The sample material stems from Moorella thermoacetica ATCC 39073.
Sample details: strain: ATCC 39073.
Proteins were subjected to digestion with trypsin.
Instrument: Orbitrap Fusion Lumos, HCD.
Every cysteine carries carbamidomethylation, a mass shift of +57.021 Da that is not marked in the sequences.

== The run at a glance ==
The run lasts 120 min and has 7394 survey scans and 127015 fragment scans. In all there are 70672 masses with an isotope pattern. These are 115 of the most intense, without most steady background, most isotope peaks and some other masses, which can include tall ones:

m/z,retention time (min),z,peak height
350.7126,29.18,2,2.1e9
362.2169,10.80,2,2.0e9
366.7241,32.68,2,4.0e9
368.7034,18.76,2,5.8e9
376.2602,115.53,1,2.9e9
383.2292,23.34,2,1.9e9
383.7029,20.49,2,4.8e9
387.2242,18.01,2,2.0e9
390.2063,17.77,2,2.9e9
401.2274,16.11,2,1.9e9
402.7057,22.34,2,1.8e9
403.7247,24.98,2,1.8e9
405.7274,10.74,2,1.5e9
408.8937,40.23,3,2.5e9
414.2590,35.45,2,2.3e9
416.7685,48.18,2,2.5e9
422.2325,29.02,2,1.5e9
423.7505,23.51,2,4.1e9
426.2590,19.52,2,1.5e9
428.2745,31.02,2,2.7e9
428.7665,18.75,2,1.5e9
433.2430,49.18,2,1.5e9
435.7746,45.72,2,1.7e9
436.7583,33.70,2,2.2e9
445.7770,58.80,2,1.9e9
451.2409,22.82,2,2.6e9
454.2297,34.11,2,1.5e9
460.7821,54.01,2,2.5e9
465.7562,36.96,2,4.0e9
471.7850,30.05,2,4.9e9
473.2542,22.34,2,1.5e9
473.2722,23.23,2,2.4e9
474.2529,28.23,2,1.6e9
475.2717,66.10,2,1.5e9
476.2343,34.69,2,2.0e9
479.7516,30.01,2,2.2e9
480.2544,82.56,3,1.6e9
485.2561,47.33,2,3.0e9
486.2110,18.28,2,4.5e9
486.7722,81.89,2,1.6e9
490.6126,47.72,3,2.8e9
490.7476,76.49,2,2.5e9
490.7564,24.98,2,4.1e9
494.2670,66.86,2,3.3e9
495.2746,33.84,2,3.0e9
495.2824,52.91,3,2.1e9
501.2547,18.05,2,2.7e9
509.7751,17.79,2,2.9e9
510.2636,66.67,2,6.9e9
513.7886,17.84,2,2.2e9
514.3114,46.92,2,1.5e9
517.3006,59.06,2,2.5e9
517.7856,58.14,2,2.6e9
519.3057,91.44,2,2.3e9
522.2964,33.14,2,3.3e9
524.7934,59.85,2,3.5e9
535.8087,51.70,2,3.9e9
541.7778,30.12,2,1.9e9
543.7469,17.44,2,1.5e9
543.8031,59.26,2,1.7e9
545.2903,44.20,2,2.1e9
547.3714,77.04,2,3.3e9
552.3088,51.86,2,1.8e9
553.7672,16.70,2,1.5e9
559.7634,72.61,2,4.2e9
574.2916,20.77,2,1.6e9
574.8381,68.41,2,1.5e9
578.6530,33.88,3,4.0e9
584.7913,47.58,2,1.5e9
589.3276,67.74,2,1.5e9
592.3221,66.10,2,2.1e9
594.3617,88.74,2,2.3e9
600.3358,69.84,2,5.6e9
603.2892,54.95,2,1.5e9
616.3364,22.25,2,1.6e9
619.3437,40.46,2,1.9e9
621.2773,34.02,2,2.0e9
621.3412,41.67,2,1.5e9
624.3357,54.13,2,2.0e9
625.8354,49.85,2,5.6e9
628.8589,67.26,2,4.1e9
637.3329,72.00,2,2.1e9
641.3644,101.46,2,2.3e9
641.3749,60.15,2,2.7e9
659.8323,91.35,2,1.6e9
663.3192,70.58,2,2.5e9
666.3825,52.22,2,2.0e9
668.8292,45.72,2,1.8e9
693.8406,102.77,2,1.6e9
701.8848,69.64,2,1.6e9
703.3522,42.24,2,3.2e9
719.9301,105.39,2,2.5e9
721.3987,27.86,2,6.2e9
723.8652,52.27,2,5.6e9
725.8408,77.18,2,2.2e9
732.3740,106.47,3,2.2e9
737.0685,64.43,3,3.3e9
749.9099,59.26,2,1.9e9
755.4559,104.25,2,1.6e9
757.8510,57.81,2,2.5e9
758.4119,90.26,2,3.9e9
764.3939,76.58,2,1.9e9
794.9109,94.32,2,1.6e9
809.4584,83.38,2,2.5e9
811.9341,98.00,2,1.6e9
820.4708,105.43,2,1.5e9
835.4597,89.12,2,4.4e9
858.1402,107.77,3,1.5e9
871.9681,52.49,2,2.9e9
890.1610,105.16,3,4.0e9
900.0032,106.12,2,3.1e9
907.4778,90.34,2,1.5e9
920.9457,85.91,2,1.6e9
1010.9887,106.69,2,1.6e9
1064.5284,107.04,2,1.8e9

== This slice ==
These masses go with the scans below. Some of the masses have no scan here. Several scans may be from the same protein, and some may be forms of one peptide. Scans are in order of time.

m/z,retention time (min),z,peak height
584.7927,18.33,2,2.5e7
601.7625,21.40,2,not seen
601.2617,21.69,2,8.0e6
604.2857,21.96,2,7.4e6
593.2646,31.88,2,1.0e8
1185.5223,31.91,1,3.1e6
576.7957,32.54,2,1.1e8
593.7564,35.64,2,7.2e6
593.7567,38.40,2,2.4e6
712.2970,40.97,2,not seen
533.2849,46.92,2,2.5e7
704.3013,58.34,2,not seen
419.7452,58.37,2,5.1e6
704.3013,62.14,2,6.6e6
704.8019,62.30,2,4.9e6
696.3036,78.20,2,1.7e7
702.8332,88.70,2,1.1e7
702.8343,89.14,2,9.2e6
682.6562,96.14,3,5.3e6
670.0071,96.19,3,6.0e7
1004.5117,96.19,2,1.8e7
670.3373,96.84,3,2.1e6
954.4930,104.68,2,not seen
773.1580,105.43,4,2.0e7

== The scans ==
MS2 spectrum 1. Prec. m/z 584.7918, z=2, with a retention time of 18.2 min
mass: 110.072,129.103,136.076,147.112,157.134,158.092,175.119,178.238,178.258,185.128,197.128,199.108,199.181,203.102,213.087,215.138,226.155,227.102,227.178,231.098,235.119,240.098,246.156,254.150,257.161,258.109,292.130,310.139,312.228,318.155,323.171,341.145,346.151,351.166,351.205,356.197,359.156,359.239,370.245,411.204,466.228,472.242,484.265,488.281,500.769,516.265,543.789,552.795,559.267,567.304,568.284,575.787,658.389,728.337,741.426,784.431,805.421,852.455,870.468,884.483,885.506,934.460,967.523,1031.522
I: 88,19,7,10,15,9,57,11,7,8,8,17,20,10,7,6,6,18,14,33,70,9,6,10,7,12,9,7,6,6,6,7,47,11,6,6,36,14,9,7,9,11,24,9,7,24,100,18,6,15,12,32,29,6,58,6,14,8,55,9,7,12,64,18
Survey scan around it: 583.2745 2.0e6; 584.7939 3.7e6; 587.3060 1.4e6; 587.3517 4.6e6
Suggested sequence: HPEM[+15.9949]GIEIAR
Estimated confidence: very strong, 99%
What each peak is: H immonium 110.07 | y1-NH3 158.09 | y1 175.12 | b2 235.12 | y2 246.16 | b3-H2O 346.15 | y3 359.24 | y9-CH4SO^2 484.27 | y4 488.28 | y9^2 516.27 | parent-CH4SO^2 552.80 | parent-H2O^2 575.79 | y6 658.39 | y7-CH4SO 741.43 | y7 805.42 | y8-CH4SO 870.47 | y8 934.46 | y9-CH4SO 967.52 | y9 1031.52

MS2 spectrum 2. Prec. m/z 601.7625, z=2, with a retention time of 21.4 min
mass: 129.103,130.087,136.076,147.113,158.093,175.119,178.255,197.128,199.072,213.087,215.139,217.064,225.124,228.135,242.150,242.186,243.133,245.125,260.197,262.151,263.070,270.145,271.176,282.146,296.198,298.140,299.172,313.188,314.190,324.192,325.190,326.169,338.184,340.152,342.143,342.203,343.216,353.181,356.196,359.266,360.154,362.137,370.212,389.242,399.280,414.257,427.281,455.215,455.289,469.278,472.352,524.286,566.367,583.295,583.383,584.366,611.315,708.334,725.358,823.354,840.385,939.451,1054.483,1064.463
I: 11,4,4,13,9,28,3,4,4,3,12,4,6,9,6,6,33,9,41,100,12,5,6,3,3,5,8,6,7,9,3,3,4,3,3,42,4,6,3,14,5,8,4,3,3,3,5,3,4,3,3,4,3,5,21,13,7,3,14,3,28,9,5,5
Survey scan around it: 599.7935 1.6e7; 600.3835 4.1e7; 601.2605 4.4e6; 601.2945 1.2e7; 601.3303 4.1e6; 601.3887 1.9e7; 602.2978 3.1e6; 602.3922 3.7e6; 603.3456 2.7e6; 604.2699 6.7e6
Suggested sequence: M[+15.9949]DVDNSSVYR as its M+1 isotope
Estimated confidence: very strong, 99%
What each peak is: Y immonium 136.08 | y1-NH3 158.09 | y1 175.12 | b2-CH4SO 199.07 | b2 263.07 | b3-CH4SO 298.14 | y2 338.18 | b3 362.14 | y4 524.29 | y5 611.32 | y6-NH3 708.33 | y6 725.36 | y7-NH3 823.35 | y7 840.39 | y8 939.45 | y9 1054.48

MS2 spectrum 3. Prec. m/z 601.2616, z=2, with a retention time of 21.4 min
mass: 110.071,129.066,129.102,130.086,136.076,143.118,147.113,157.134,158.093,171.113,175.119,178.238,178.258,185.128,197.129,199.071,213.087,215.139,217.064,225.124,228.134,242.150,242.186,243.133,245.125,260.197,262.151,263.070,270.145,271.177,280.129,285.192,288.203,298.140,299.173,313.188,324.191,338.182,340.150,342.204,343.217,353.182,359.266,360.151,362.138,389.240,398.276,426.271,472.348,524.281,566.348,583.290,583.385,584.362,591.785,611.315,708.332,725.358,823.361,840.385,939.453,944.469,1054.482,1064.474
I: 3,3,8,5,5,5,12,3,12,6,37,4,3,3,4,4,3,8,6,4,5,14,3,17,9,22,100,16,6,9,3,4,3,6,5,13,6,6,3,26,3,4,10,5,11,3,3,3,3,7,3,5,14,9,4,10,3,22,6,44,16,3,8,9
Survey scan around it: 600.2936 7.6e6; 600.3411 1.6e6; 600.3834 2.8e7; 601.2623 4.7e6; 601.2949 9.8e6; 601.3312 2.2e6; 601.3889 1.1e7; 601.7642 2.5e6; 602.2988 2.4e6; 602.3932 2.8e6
Suggested sequence: M[+15.9949]DVDNSSVYR
Estimated confidence: very strong, 99%
What each peak is: Y immonium 136.08 | y1-NH3 158.09 | y1 175.12 | b2-CH4SO 199.07 | b2 263.07 | b3-CH4SO 298.14 | y2 338.18 | b3 362.14 | y4 524.28 | y5 611.32 | y6-NH3 708.33 | y6 725.36 | y7-NH3 823.36 | y7 840.39 | y8 939.45 | y9 1054.48

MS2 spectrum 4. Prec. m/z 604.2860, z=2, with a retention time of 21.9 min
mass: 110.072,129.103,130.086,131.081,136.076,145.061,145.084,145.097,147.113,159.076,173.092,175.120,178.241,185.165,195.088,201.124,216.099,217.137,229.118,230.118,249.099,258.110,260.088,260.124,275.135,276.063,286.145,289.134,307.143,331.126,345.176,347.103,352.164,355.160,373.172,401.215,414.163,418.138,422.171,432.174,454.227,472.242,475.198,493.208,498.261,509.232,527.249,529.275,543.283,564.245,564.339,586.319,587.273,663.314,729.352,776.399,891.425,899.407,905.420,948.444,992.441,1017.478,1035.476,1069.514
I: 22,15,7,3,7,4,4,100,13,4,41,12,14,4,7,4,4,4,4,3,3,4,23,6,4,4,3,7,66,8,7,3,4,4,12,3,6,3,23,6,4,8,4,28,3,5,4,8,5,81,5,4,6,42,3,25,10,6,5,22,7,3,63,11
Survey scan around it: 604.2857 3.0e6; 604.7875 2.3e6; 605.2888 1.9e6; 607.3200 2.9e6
Suggested sequence: TASGDLVAADCK
Estimated confidence: very strong, 99%
What each peak is: y1-H2O 129.10 | y1-NH3 130.09 | internal-AS-CO 131.08 | internal-SG 145.06 | a2 145.10 | y1 147.11 | internal-AS 159.08 | b2 173.09 | internal-DL-CO 201.12 | internal-ASG 216.10 | internal-DL 229.12 | internal-AAD 258.11 | internal-SGD 260.09 | b3 260.12 | internal-DC 276.06 | y2-H2O 289.13 | y2 307.14 | internal-ASGD 331.13 | internal-ADC 347.10 | internal-SGDL 373.17 | b5-H2O 414.16 | internal-AADC 418.14 | y3 422.17 | b5 432.17 | y4-H2O 475.20 | y4 493.21 | y10-H2O^2 509.23 | b6-H2O 527.25 | y5 564.25 | y6 663.31 | y7 776.40 | y8 891.43 | y9 948.44 | y10 1035.48

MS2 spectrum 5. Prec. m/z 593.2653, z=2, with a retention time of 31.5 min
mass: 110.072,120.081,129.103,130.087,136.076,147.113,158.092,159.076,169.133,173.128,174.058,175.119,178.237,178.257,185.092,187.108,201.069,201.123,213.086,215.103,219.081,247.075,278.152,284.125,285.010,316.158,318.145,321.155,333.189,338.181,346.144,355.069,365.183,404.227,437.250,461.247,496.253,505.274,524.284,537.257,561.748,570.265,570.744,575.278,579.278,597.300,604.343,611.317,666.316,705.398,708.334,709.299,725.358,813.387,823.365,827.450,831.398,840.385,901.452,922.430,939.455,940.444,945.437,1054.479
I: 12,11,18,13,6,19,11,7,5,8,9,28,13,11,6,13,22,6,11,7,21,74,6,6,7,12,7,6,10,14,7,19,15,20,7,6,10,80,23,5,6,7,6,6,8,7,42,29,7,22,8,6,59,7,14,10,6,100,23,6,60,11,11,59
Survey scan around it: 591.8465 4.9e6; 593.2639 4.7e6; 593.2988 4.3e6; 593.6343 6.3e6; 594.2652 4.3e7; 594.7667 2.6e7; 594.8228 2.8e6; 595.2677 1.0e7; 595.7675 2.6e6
Against scan 3, this peptide measures about 15.99 Da lighter. Shared peaks include scan 3's y1, y2, y4, y5, y6, y7, y8 and y9. Shifted by that mass: that scan's b2 to 247.08, b3 to 346.14.
Suggested sequence: MDVDNSSVYR
Estimated confidence: very strong, 99%
What each peak is: Y immonium 136.08 | y1-NH3 158.09 | y1 175.12 | internal-SV 187.11 | internal-DV 215.10 | a2 219.08 | b2 247.08 | a3 318.15 | y2-NH3 321.16 | y2 338.18 | b3 346.14 | y3 437.25 | y4 524.28 | y5 611.32 | y6-NH3 708.33 | y6 725.36 | y7-NH3 823.37 | y7 840.39 | y8-NH3 922.43 | y8 939.46 | y9 1054.48
Further peaks fit a co-eluting peptide: TGSLHTSFNQTVTATGR [z=3] - b2 159.08 | y3 333.19 | y4 404.23 | b5 496.25 | y5 505.27 | b6 597.30 | y6 604.34 | b8 831.40 | b9 945.44

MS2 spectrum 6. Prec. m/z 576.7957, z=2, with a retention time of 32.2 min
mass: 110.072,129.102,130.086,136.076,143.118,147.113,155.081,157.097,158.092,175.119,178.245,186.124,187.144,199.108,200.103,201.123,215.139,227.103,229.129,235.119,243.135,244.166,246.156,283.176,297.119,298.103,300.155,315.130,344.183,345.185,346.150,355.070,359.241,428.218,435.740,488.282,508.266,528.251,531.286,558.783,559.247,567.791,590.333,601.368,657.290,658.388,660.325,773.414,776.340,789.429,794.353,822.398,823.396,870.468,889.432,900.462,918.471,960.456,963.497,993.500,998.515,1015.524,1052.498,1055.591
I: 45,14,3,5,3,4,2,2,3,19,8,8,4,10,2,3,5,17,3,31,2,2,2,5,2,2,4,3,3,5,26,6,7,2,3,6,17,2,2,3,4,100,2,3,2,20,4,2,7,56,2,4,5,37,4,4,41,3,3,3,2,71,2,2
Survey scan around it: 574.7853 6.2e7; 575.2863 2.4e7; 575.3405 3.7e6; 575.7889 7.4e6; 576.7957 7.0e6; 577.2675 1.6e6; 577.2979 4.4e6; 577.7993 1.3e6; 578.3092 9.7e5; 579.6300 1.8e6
Compared with scan 1, the neutral mass is about 15.99 Da lighter. The peaks in common include that scan's b2, y1, y2, y3, y4 and y6. Shifted by that mass, divided by the ion's charge: that scan's y7 to 789.43, y8 to 918.47, y9 to 1015.52, y9^2 to 508.27.
Suggested sequence: HPEMGIEIAR
Estimated confidence: very strong, 99%
What each peak is: H immonium 110.07 | y1-NH3 158.09 | y1 175.12 | internal-PE-CO 199.11 | internal-IE-CO 215.14 | internal-PE 227.10 | y2-NH3 229.13 | b2 235.12 | internal-IE 243.14 | y2 246.16 | internal-GIE 300.16 | b3-H2O 346.15 | y3 359.24 | y4 488.28 | y9^2 508.27 | internal-PEMGI 528.25 | parent-H2O^2 567.79 | y5 601.37 | internal-PEMGIE 657.29 | y6 658.39 | b7-H2O 776.34 | y7 789.43 | b7 794.35 | b8-H2O 889.43 | y8-H2O 900.46 | y8 918.47 | b9-H2O 960.46 | y9 1015.52

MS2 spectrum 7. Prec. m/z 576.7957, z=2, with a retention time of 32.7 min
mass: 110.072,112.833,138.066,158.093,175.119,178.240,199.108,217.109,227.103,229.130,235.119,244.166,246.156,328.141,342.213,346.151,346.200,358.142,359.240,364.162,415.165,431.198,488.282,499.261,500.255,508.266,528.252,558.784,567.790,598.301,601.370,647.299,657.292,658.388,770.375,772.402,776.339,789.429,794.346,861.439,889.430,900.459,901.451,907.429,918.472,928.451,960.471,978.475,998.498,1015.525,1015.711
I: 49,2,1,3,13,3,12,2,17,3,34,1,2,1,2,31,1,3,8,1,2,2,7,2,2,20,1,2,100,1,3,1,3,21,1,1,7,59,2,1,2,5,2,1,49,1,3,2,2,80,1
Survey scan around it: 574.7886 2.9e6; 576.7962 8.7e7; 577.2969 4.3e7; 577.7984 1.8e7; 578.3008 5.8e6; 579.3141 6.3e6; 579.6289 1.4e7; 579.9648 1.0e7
Same precursor as scan 6 and at about the same time. Recurring here: that scan's y3, y4, y5, y6, y7, y8, y9 and y9^2.
Suggested sequence: HPEMGIEIAR
Estimated confidence: very strong, 99%
What each peak is: H immonium 110.07 | y1-NH3 158.09 | y1 175.12 | internal-PE-CO 199.11 | b2-H2O 217.11 | internal-PE 227.10 | y2-NH3 229.13 | b2 235.12 | y2 246.16 | y3-NH3 342.21 | b3-H2O 346.15 | internal-PEM 358.14 | y3 359.24 | b3 364.16 | internal-PEMG 415.17 | internal-EMGI 431.20 | y4 488.28 | y9-H2O^2 499.26 | y9^2 508.27 | internal-PEMGI 528.25 | parent-H2O^2 567.79 | y5 601.37 | b6-H2O 647.30 | internal-PEMGIE 657.29 | y6 658.39 | y7-NH3 772.40 | b7-H2O 776.34 | y7 789.43 | b7 794.35 | b8-H2O 889.43 | y8-H2O 900.46 | y8-NH3 901.45 | b8 907.43 | y8 918.47 | b9 978.48 | y9-NH3 998.50 | y9 1015.53

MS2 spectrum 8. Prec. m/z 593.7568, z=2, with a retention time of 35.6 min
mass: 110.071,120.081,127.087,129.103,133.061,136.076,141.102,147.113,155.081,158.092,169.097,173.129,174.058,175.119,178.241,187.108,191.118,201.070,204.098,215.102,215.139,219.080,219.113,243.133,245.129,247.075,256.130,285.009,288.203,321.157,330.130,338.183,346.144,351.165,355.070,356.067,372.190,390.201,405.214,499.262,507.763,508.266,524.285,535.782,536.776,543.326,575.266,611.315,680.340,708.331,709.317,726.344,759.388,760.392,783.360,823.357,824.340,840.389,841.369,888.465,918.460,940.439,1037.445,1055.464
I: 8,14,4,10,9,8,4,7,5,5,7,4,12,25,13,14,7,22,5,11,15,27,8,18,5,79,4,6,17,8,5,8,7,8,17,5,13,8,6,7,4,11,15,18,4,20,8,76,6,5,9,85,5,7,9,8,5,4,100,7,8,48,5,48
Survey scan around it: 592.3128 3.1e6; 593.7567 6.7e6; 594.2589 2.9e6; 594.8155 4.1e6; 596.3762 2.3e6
Against scan 5, the neutral mass is about 0.98 Da heavier. The peaks in common include that scan's b2, b3, y1, y2, y4 and y5. Moved by the same mass: that scan's y6 to 726.34, y7 to 841.37, y8 to 940.44, y9 to 1055.46.
Suggested sequence: MDVDN[+0.9840]SSVYR
Estimated confidence: very strong, 99%
What each peak is: Y immonium 136.08 | y1-NH3 158.09 | internal-SV-H2O 169.10 | y1 175.12 | internal-SV 187.11 | internal-DV 215.10 | a2 219.08 | b2 247.08 | y2-NH3 321.16 | internal-DVD 330.13 | y2 338.18 | b3 346.14 | y4 524.29 | y5 611.32 | y6-H2O 708.33 | y6-NH3 709.32 | y6 726.34 | y7-H2O 823.36 | y7-NH3 824.34 | y7 841.37 | y8 940.44 | y9 1055.46

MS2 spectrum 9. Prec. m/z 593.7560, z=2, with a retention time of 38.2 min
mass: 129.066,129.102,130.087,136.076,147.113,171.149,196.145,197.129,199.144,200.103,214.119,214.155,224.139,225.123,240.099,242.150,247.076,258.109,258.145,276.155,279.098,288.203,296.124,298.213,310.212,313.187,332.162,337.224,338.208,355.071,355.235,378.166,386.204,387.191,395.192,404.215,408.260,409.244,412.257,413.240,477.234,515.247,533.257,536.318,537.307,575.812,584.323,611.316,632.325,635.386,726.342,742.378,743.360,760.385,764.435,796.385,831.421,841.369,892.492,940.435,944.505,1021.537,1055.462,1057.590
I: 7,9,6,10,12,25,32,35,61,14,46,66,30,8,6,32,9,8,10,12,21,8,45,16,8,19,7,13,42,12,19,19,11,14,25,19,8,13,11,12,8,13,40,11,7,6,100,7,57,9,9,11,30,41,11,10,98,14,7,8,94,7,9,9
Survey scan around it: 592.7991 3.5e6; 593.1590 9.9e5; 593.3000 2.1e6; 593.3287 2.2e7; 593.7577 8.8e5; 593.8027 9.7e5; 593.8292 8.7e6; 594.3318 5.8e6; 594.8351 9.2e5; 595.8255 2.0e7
Same precursor as scan 8, but 3 min later. The peaks in common include scan 8's b2, y5, y6, y7, y8 and y9.
Suggested sequence: MDVDN[+0.9840]SSVYR
Estimated confidence: strong, 85%
What each peak is: Y immonium 136.08 | b2 247.08 | y5 611.32 | y6 726.34 | y7 841.37 | y8 940.44 | y9 1055.46

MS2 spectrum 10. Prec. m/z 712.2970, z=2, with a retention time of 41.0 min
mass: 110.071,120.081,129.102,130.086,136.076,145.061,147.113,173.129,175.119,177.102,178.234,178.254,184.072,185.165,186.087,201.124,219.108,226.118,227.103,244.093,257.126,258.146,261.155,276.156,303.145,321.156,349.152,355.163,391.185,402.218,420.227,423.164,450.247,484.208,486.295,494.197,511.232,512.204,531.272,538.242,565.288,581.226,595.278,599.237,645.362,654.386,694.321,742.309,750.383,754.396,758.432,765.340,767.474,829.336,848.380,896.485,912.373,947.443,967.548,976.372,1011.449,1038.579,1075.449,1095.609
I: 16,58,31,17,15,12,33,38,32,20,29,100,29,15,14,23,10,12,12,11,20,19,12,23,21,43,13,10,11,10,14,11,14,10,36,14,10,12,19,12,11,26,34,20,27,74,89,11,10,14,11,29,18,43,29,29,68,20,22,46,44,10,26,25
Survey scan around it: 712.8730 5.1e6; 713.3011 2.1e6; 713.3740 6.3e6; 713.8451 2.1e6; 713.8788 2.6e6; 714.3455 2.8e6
Suggested sequence: GSGFVM[+15.9949]SM[+15.9949]GFDEK
Estimated confidence: very strong, 99%
What each peak is: F immonium 120.08 | y1-H2O 129.10 | y1-NH3 130.09 | b2 145.06 | y1 147.11 | b3-H2O 184.07 | y2-H2O 258.15 | y2 276.16 | a4 321.16 | b4 349.15 | y3 391.19 | y4 538.24 | y5 595.28 | y6 742.31 | y7-CH4SO 765.34 | b8 829.34 | y8-CH4SO 912.37 | y8 976.37 | y9-CH4SO 1011.45 | y9 1075.45
Further peaks fit a co-eluting peptide: GSGQGAAEIPAPEIK [z=2] - y4 486.30 | y6 654.39 | y9 967.55 | y10 1038.58 | y11 1095.61

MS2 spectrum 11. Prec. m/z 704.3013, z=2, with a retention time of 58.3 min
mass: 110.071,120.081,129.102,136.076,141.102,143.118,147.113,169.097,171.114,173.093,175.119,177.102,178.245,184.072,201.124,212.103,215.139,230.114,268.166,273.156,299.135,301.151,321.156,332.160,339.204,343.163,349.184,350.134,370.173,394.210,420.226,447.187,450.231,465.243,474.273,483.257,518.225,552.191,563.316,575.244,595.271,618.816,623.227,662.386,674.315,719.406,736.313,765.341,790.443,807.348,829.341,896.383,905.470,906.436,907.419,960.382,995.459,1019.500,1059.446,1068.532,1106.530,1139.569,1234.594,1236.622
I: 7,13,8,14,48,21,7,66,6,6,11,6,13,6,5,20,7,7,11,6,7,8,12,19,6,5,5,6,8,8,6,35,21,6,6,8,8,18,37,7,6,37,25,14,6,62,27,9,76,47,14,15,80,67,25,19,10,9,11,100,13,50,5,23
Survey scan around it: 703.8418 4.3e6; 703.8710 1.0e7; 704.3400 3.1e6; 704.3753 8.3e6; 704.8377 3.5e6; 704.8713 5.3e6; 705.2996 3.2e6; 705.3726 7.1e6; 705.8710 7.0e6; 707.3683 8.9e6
Relative to scan 10, the neutral mass is about 15.99 Da lighter. Shared peaks include scan 10's y1 and y5. Moved by the same mass: scan 10's y8 to 960.38, y9 to 1059.45.
Suggested sequence: GSGFVMSM[+15.9949]GFDEK
Estimated confidence: strong, 90%
What each peak is: F immonium 120.08 | y1-H2O 129.10 | y1 147.11 | b3-H2O 184.07 | y5 595.27 | y7-CH4SO 765.34 | y7 829.34 | y8-CH4SO 896.38 | y8 960.38 | y9 1059.45

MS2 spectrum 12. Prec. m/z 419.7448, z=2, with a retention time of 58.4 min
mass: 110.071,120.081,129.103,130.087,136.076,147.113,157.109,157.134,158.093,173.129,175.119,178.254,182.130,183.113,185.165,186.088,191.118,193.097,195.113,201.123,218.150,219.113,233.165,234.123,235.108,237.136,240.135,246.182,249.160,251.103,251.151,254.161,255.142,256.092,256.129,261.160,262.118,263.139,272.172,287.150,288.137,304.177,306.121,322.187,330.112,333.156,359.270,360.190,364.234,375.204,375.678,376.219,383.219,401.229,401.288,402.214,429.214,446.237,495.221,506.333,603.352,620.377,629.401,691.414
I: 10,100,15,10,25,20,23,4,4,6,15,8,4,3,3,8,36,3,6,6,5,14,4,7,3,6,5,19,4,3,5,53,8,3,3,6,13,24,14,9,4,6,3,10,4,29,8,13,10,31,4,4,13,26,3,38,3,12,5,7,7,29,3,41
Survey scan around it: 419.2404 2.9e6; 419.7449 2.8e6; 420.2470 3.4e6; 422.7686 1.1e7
Suggested sequence: FANFLVK
Estimated confidence: very strong, 99%
What each peak is: F immonium 120.08 | y1-H2O 129.10 | y1-NH3 130.09 | y1 147.11 | a2 191.12 | b2 219.11 | y2 246.18 | b3 333.16 | y3 359.27 | internal-NFL 375.20 | internal-ANFL 446.24 | y4 506.33 | y5-NH3 603.35 | y5 620.38 | y6 691.41

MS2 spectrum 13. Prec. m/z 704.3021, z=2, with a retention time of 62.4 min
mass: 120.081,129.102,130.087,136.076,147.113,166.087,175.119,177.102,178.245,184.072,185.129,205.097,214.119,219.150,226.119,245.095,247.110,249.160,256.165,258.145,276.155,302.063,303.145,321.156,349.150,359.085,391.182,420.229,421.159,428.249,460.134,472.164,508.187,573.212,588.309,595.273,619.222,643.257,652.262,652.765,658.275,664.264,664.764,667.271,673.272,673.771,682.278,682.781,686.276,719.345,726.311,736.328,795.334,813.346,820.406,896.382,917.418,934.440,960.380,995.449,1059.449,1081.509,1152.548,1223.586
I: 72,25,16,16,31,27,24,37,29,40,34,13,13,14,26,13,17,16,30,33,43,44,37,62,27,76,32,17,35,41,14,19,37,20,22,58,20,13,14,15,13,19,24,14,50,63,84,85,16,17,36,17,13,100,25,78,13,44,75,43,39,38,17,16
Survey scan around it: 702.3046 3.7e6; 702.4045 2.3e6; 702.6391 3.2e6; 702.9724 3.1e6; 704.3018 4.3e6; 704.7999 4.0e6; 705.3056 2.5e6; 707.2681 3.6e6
The same precursor as scan 11, but 4 min later. A modification may sit on another residue here, which would move the fragments between the two sites. The peaks in common include that scan's y1, y5, y8 and y9.
Suggested sequence: GSGFVM[+15.9949]SMGFDEK
Estimated confidence: very strong, 99%
What each peak is: F immonium 120.08 | y1-H2O 129.10 | y1-NH3 130.09 | y1 147.11 | b3-H2O 184.07 | y2-H2O 258.15 | y2 276.16 | a4 321.16 | b4 349.15 | y3 391.18 | y5 595.27 | y12-NH3^2 667.27 | y6 726.31 | y7-H2O 795.33 | y7 813.35 | y8-CH4SO 896.38 | y8 960.38 | y9-CH4SO 995.45 | y9 1059.45
Further peaks fit a co-eluting peptide: LAAAFNTMGENLR [z=2] - y1 175.12 | b2 185.13 | b3 256.17 | y5 588.31 | y6 719.35 | b8 820.41 | y8 934.44 | y9 1081.51 | y10 1152.55 | y11 1223.59

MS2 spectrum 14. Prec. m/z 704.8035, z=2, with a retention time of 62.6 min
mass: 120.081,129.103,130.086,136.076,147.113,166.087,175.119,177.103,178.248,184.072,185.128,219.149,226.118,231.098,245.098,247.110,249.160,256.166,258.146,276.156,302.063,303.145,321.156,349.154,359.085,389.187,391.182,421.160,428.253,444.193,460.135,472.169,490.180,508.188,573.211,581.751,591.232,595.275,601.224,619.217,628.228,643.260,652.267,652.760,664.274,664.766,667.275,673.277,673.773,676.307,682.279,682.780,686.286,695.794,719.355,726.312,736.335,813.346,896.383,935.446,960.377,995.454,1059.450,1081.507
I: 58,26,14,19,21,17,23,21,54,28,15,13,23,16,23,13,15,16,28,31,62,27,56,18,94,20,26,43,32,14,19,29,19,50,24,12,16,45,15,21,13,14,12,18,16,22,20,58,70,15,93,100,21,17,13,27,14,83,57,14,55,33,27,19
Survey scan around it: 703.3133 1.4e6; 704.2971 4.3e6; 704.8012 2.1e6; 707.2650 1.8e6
Suggested sequence: GSGFVM[+15.9949]SMGFDEK as its M+1 isotope
Estimated confidence: very strong, 99%
What each peak is: F immonium 120.08 | y1-H2O 129.10 | y1-NH3 130.09 | y1 147.11 | b3-H2O 184.07 | y2-H2O 258.15 | y2 276.16 | a4 321.16 | b4 349.15 | y3 391.18 | y5 595.28 | b7-H2O 664.27 | y12-NH3^2 667.28 | b7 682.28 | parent-NH3^2 695.79 | y6 726.31 | y7 813.35 | y8-CH4SO 896.38 | y8 960.38 | y9-CH4SO 995.45 | y9 1059.45

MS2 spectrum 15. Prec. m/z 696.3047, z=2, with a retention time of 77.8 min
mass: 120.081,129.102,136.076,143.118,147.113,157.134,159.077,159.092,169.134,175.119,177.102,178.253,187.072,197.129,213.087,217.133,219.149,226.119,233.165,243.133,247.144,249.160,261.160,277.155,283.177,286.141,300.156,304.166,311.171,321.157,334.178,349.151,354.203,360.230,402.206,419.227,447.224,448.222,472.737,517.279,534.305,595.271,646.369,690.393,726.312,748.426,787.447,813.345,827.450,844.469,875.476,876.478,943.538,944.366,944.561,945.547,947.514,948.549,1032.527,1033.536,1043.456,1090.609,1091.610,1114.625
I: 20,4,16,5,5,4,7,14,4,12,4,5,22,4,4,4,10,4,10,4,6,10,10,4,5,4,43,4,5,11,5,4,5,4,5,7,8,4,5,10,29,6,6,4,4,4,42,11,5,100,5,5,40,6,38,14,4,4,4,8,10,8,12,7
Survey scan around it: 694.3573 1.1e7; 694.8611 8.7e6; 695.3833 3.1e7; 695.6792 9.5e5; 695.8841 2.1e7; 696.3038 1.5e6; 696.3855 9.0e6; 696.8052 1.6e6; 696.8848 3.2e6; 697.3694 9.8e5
Against scan 11, the neutral mass is about 15.99 Da lighter. Recurring here: scan 11's y1 and y5. Shifted by that mass: that scan's y7 to 813.35, y9 to 1043.46.
Suggested sequence: GSGFVMSMGFDEK
Estimated confidence: strong, 90%
What each peak is: F immonium 120.08 | y1-H2O 129.10 | y1 147.11 | a4 321.16 | b4 349.15 | b5 448.22 | y5 595.27 | y6 726.31 | y7 813.35 | y9 1043.46
Further peaks fit a co-eluting peptide: GELFVGPGVPVYR [z=2] - y1 175.12 | b2 187.07 | b3 300.16 | b4 447.22 | y4 534.31 | y6 690.39 | y7 787.45 | y8 844.47 | y9 943.54 | y10 1090.61

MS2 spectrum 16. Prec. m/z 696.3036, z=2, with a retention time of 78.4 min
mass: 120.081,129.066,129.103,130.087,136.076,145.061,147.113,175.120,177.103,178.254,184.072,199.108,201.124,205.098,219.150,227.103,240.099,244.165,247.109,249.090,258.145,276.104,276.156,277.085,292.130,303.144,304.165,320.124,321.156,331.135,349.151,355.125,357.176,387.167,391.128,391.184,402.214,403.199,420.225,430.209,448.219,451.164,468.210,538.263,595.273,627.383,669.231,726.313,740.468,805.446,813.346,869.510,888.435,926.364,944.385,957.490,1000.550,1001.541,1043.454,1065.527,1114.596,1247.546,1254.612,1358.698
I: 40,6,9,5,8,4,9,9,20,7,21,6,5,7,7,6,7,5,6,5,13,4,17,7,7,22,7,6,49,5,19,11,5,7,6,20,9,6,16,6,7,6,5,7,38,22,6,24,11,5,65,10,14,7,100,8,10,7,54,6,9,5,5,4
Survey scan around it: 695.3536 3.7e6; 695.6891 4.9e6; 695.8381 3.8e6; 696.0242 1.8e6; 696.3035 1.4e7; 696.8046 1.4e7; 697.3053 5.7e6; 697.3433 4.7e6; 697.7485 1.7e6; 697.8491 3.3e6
The same precursor as scan 15. Recurring here: scan 15's b4, b5, y1, y5, y6, y7 and y9.
Suggested sequence: GSGFVMSMGFDEK
Estimated confidence: very strong, 99%
What each peak is: F immonium 120.08 | y1-H2O 129.10 | y1-NH3 130.09 | b2 145.06 | y1 147.11 | internal-GF-CO 177.10 | b3-H2O 184.07 | internal-GF 205.10 | y2-H2O 258.15 | internal-SMG 276.10 | y2 276.16 | internal-SGF 292.13 | internal-GFV 304.17 | internal-GFD 320.12 | a4 321.16 | b4 349.15 | y3 391.18 | a5 420.23 | b5-H2O 430.21 | b5 448.22 | internal-MGFD 451.16 | y5 595.27 | y6 726.31 | y7 813.35 | y8 944.39 | y9 1043.45 | y11 1247.55
Further peaks fit a co-eluting peptide: M[+15.9949]ENMELPLLER [z=2] - y1 175.12 | b2 277.09 | b3 391.13 | y5 627.38 | y6 740.47 | y7 869.51 | y8 1000.55 | y9 1114.60

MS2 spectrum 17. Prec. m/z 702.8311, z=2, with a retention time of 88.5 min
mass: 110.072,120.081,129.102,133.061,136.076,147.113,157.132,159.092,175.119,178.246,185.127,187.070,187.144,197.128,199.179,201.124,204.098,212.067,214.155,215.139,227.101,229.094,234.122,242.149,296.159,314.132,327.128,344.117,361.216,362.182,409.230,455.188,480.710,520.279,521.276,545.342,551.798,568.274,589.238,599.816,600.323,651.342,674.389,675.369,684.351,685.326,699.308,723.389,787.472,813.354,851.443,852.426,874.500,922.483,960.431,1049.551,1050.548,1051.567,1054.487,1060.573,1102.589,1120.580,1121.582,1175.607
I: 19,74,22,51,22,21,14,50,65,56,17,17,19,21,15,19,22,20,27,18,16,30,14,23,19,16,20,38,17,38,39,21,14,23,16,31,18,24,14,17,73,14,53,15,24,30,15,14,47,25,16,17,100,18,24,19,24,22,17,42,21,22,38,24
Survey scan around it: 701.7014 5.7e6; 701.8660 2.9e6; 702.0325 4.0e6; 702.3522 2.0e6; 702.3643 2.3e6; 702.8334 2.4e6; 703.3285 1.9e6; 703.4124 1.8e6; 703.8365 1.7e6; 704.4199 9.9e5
Suggested sequence: AGIPNDQLMNFAN
Estimated confidence: moderate, 70%
What each peak is: F immonium 120.08 | y1 133.06 | y2-NH3 187.07 | y2 204.10 | a3 214.16 | b3 242.15 | b6 568.27 | b10 1054.49

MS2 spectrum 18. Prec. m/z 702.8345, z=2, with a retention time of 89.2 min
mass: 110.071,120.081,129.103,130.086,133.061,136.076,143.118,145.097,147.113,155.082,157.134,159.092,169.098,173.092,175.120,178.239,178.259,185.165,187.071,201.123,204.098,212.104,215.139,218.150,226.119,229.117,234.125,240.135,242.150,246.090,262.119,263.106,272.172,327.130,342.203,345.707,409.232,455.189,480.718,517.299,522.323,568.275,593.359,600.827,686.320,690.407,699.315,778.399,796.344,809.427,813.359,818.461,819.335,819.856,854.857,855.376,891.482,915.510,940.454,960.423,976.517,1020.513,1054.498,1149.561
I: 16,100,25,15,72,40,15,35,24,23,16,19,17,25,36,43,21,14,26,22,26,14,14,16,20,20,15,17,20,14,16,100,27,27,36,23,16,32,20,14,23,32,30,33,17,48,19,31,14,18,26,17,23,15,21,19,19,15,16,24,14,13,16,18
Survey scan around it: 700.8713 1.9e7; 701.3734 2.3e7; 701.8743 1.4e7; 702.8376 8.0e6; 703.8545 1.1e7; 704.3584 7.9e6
Suggested sequence: AGIPNDQLMNFAN
Estimated confidence: very strong, 99%
What each peak is: F immonium 120.08 | y1 133.06 | y2-NH3 187.07 | y2 204.10 | b3 242.15 | internal-PND 327.13 | internal-PNDQ 455.19 | b6 568.28 | internal-PNDQLM 699.32 | b8 809.43 | b9 940.45 | b10 1054.50

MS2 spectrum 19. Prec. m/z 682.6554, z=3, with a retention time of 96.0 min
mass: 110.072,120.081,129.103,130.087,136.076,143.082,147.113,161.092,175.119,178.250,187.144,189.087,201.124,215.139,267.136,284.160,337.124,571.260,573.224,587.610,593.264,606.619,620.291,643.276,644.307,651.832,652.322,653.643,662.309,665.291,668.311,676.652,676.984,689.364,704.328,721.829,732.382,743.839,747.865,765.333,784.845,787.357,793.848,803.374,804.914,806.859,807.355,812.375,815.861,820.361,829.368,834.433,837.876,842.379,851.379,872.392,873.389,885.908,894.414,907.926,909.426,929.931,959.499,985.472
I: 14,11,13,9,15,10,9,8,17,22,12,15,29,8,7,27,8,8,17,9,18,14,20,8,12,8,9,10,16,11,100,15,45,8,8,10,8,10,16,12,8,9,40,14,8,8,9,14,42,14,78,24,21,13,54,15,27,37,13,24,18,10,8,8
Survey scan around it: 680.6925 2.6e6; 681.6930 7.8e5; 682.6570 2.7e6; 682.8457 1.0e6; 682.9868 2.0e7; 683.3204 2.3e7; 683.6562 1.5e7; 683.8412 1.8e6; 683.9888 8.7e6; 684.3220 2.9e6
Suggested sequence: DLGHEPTELDVIGWGIEK with a calcium ion in place of two protons (+37.947 Da) (unlocalised)
Estimated confidence: weak, 40%
What each peak is: H immonium 110.07 | y1-H2O 129.10 | y1-NH3 130.09 | y1 147.11 | a2 201.12 | b10^2 573.22 | y15^3 587.61 | y16^3 606.62 | parent-H2O^3 676.65 | parent-NH3^3 676.98 | y6 689.36 | y13^2 747.87 | y14-H2O^2 803.37 | b15-H2O^2 820.36 | b15^2 829.37 | b16^2 885.91 | y16^2 909.43

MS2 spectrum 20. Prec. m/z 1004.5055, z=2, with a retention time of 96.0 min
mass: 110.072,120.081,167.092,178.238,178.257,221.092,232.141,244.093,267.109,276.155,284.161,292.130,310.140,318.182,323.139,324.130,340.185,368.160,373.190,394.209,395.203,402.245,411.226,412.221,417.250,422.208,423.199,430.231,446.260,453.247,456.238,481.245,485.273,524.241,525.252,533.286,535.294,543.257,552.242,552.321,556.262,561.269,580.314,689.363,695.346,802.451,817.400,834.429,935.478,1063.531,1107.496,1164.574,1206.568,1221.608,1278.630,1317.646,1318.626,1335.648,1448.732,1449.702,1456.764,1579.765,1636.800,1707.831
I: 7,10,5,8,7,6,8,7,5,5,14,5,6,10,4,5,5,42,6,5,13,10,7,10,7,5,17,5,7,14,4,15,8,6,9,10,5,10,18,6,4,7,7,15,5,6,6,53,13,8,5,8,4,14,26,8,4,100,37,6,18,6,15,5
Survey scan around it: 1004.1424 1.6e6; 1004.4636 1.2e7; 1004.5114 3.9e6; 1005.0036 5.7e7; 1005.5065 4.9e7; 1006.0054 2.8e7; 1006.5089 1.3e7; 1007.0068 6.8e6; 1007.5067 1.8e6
Suggested sequence: DLGHEPTELDVIGWGIEK
Estimated confidence: strong, 90%
What each peak is: H immonium 110.07 | y2 276.16 | a4 395.20 | b4 423.20 | y4 446.26 | b5 552.24 | y6 689.36 | y7 802.45 | b10 1107.50 | b11 1206.57 | y13 1456.76

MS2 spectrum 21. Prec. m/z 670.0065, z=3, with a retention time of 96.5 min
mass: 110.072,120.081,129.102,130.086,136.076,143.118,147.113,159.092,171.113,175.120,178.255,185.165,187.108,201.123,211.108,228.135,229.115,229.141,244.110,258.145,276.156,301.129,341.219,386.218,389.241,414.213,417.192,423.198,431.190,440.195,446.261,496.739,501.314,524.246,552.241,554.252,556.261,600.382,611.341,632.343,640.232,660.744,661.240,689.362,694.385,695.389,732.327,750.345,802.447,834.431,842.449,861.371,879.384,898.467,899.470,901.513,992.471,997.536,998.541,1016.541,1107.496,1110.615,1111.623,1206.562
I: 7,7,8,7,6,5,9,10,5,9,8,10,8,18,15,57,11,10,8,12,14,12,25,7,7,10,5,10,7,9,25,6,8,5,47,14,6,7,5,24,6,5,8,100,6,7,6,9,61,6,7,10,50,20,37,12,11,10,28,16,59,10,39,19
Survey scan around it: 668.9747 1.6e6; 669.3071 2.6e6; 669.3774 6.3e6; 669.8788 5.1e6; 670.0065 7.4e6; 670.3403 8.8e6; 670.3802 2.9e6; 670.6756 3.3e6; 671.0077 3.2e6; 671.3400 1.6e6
The same neutral mass as scan 20, at another charge. Shared peaks include that scan's b4, b5, b10, b11, y2, y4, y6 and y7.
Suggested sequence: DLGHEPTELDVIGWGIEK
Estimated confidence: very strong, 99%
What each peak is: H immonium 110.07 | y1-H2O 129.10 | y1-NH3 130.09 | internal-LG-CO 143.12 | y1 147.11 | W immonium 159.09 | internal-LG 171.11 | a2 201.12 | b2-H2O 211.11 | internal-GW 244.11 | a3 258.15 | y2 276.16 | internal-GWG 301.13 | y3 389.24 | internal-IGWG 414.21 | b4 423.20 | b8-H2O^2 431.19 | b8^2 440.20 | y4 446.26 | b9^2 496.74 | a5 524.25 | b5 552.24 | b10^2 554.25 | internal-PTELD 556.26 | y5 632.34 | y6 689.36 | b7-H2O 732.33 | b7 750.35 | y7 802.45 | b8-H2O 861.37 | b8 879.38 | y8 901.51 | b9 992.47 | y9-H2O 998.54 | y9 1016.54 | b10 1107.50 | y10-H2O 1111.62 | b11 1206.56
Further peaks fit a co-eluting peptide: VQLVGFGTFEIK [z=2] - b2 228.14 | b3 341.22 | y8 898.47 | y9 997.54 | y10 1110.62

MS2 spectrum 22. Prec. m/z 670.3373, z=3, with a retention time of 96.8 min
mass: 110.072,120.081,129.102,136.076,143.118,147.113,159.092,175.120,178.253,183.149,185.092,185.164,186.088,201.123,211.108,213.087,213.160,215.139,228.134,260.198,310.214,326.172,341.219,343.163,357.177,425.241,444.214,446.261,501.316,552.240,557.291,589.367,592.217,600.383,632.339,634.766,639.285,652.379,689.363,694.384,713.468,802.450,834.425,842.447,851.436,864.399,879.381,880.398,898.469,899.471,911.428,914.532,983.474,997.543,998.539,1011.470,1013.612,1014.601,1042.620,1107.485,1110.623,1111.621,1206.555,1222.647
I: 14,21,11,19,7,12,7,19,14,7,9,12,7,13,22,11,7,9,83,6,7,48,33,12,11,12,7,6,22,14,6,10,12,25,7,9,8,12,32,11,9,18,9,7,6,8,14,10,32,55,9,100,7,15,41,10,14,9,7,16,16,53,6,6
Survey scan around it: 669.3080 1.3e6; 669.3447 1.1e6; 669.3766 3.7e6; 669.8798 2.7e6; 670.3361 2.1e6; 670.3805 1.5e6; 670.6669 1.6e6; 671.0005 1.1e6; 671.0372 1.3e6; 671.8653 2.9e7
Suggested sequence: DLGHEPTELDVIGWGIEK as its M+1 isotope
Estimated confidence: strong, 90%
What each peak is: H immonium 110.07 | y1-H2O 129.10 | y1 147.11 | W immonium 159.09 | a2 201.12 | b2-H2O 211.11 | y4 446.26 | b5 552.24 | y5 632.34 | y6 689.36 | y7 802.45 | b8 879.38 | y9-H2O 998.54 | b10 1107.49 | y10-H2O 1111.62 | b11 1206.56

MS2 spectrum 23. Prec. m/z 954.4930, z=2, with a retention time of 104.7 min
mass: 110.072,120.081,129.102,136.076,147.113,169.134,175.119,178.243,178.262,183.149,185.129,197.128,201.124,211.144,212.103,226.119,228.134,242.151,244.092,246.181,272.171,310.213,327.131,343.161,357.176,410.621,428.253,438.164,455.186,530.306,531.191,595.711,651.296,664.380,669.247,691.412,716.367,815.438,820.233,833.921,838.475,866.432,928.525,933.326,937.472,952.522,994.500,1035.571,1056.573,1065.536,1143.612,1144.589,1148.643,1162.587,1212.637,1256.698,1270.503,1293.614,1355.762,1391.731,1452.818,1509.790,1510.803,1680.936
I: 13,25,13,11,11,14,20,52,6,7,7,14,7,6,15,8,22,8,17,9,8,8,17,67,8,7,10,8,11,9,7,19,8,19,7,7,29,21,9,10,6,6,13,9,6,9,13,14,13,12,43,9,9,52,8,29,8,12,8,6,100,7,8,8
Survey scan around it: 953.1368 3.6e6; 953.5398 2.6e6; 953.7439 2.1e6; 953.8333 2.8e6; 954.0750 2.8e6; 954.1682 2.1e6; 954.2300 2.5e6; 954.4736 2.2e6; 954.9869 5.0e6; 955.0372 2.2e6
Against scan 12, this peptide measures about 1069.50 Da heavier. The peaks in common include scan 12's y1, y2 and y6.
Suggested sequence: AGIPNDQLM[+15.9949]NFANFLVK
Estimated confidence: strong, 90%
What each peak is: F immonium 120.08 | y1-H2O 129.10 | y1 147.11 | b3 242.15 | y2 246.18 | y6 691.41 | y14^2 833.92 | y7 838.48 | y8 952.52 | y10-CH4SO 1148.64 | y10 1212.64 | y12-CH4SO 1391.73

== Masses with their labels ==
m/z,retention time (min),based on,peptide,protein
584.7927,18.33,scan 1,HPEM[+15.9949]GIEIAR,Succinyl-CoA synthetase (ADP-forming) beta subunit (Q2RLF8)
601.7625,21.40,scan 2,M[+15.9949]DVDNSSVYR as its M+1 isotope,Succinyl-CoA synthetase (ADP-forming) beta subunit (Q2RLF8)
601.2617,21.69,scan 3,M[+15.9949]DVDNSSVYR,Succinyl-CoA synthetase (ADP-forming) beta subunit (Q2RLF8)
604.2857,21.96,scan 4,TASGDLVAADCK,Succinyl-CoA synthetase (ADP-forming) beta subunit (Q2RLF8)
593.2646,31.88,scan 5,MDVDNSSVYR,Succinyl-CoA synthetase (ADP-forming) beta subunit (Q2RLF8)
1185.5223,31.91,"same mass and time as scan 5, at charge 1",MDVDNSSVYR,Succinyl-CoA synthetase (ADP-forming) beta subunit (Q2RLF8)
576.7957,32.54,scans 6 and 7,HPEMGIEIAR,Succinyl-CoA synthetase (ADP-forming) beta subunit (Q2RLF8)
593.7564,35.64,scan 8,MDVDN[+0.9840]SSVYR,Succinyl-CoA synthetase (ADP-forming) beta subunit (Q2RLF8)
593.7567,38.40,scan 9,MDVDN[+0.9840]SSVYR,Succinyl-CoA synthetase (ADP-forming) beta subunit (Q2RLF8)
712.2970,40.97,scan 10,GSGFVM[+15.9949]SM[+15.9949]GFDEK,Succinyl-CoA synthetase (ADP-forming) beta subunit (Q2RLF8)
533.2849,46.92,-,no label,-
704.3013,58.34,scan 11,GSGFVMSM[+15.9949]GFDEK,Succinyl-CoA synthetase (ADP-forming) beta subunit (Q2RLF8)
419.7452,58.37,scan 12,FANFLVK,Succinyl-CoA synthetase (ADP-forming) beta subunit (Q2RLF8)
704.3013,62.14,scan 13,GSGFVM[+15.9949]SMGFDEK,Succinyl-CoA synthetase (ADP-forming) beta subunit (Q2RLF8)
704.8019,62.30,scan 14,GSGFVM[+15.9949]SMGFDEK as its M+1 isotope,Succinyl-CoA synthetase (ADP-forming) beta subunit (Q2RLF8)
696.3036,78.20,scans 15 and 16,GSGFVMSMGFDEK,Succinyl-CoA synthetase (ADP-forming) beta subunit (Q2RLF8)
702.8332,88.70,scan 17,AGIPNDQLMNFAN (uncertain),"Succinyl-CoA synthetase (ADP-forming) beta subunit (Q2RLF8), if the peptide is right"
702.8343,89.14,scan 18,AGIPNDQLMNFAN,Succinyl-CoA synthetase (ADP-forming) beta subunit (Q2RLF8)
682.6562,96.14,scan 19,DLGHEPTELDVIGWGIEK + a calcium ion in place of two protons (+37.947 Da) (site open) (only a guess),"Succinyl-CoA synthetase (ADP-forming) beta subunit (Q2RLF8), if the peptide is right"
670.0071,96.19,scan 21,DLGHEPTELDVIGWGIEK,Succinyl-CoA synthetase (ADP-forming) beta subunit (Q2RLF8)
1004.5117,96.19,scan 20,DLGHEPTELDVIGWGIEK,Succinyl-CoA synthetase (ADP-forming) beta subunit (Q2RLF8)
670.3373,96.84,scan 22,DLGHEPTELDVIGWGIEK as its M+1 isotope,Succinyl-CoA synthetase (ADP-forming) beta subunit (Q2RLF8)
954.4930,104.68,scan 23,AGIPNDQLM[+15.9949]NFANFLVK,Succinyl-CoA synthetase (ADP-forming) beta subunit (Q2RLF8)
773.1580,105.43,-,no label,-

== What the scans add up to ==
- Scans 1, 2, 3, 4, 5, 6, 7, 8, 9, 10, 11, 12, 13, 14, 15, 16, 18, 20, 21, 22 and 23: 8 peptides of Succinyl-CoA synthetase (ADP-forming) beta subunit (Moth_0397, Q2RLF8). These scans cover residues 159-175, 196-245 and 250-262 of its 417 residues. Scans 17 and 19 may belong here too.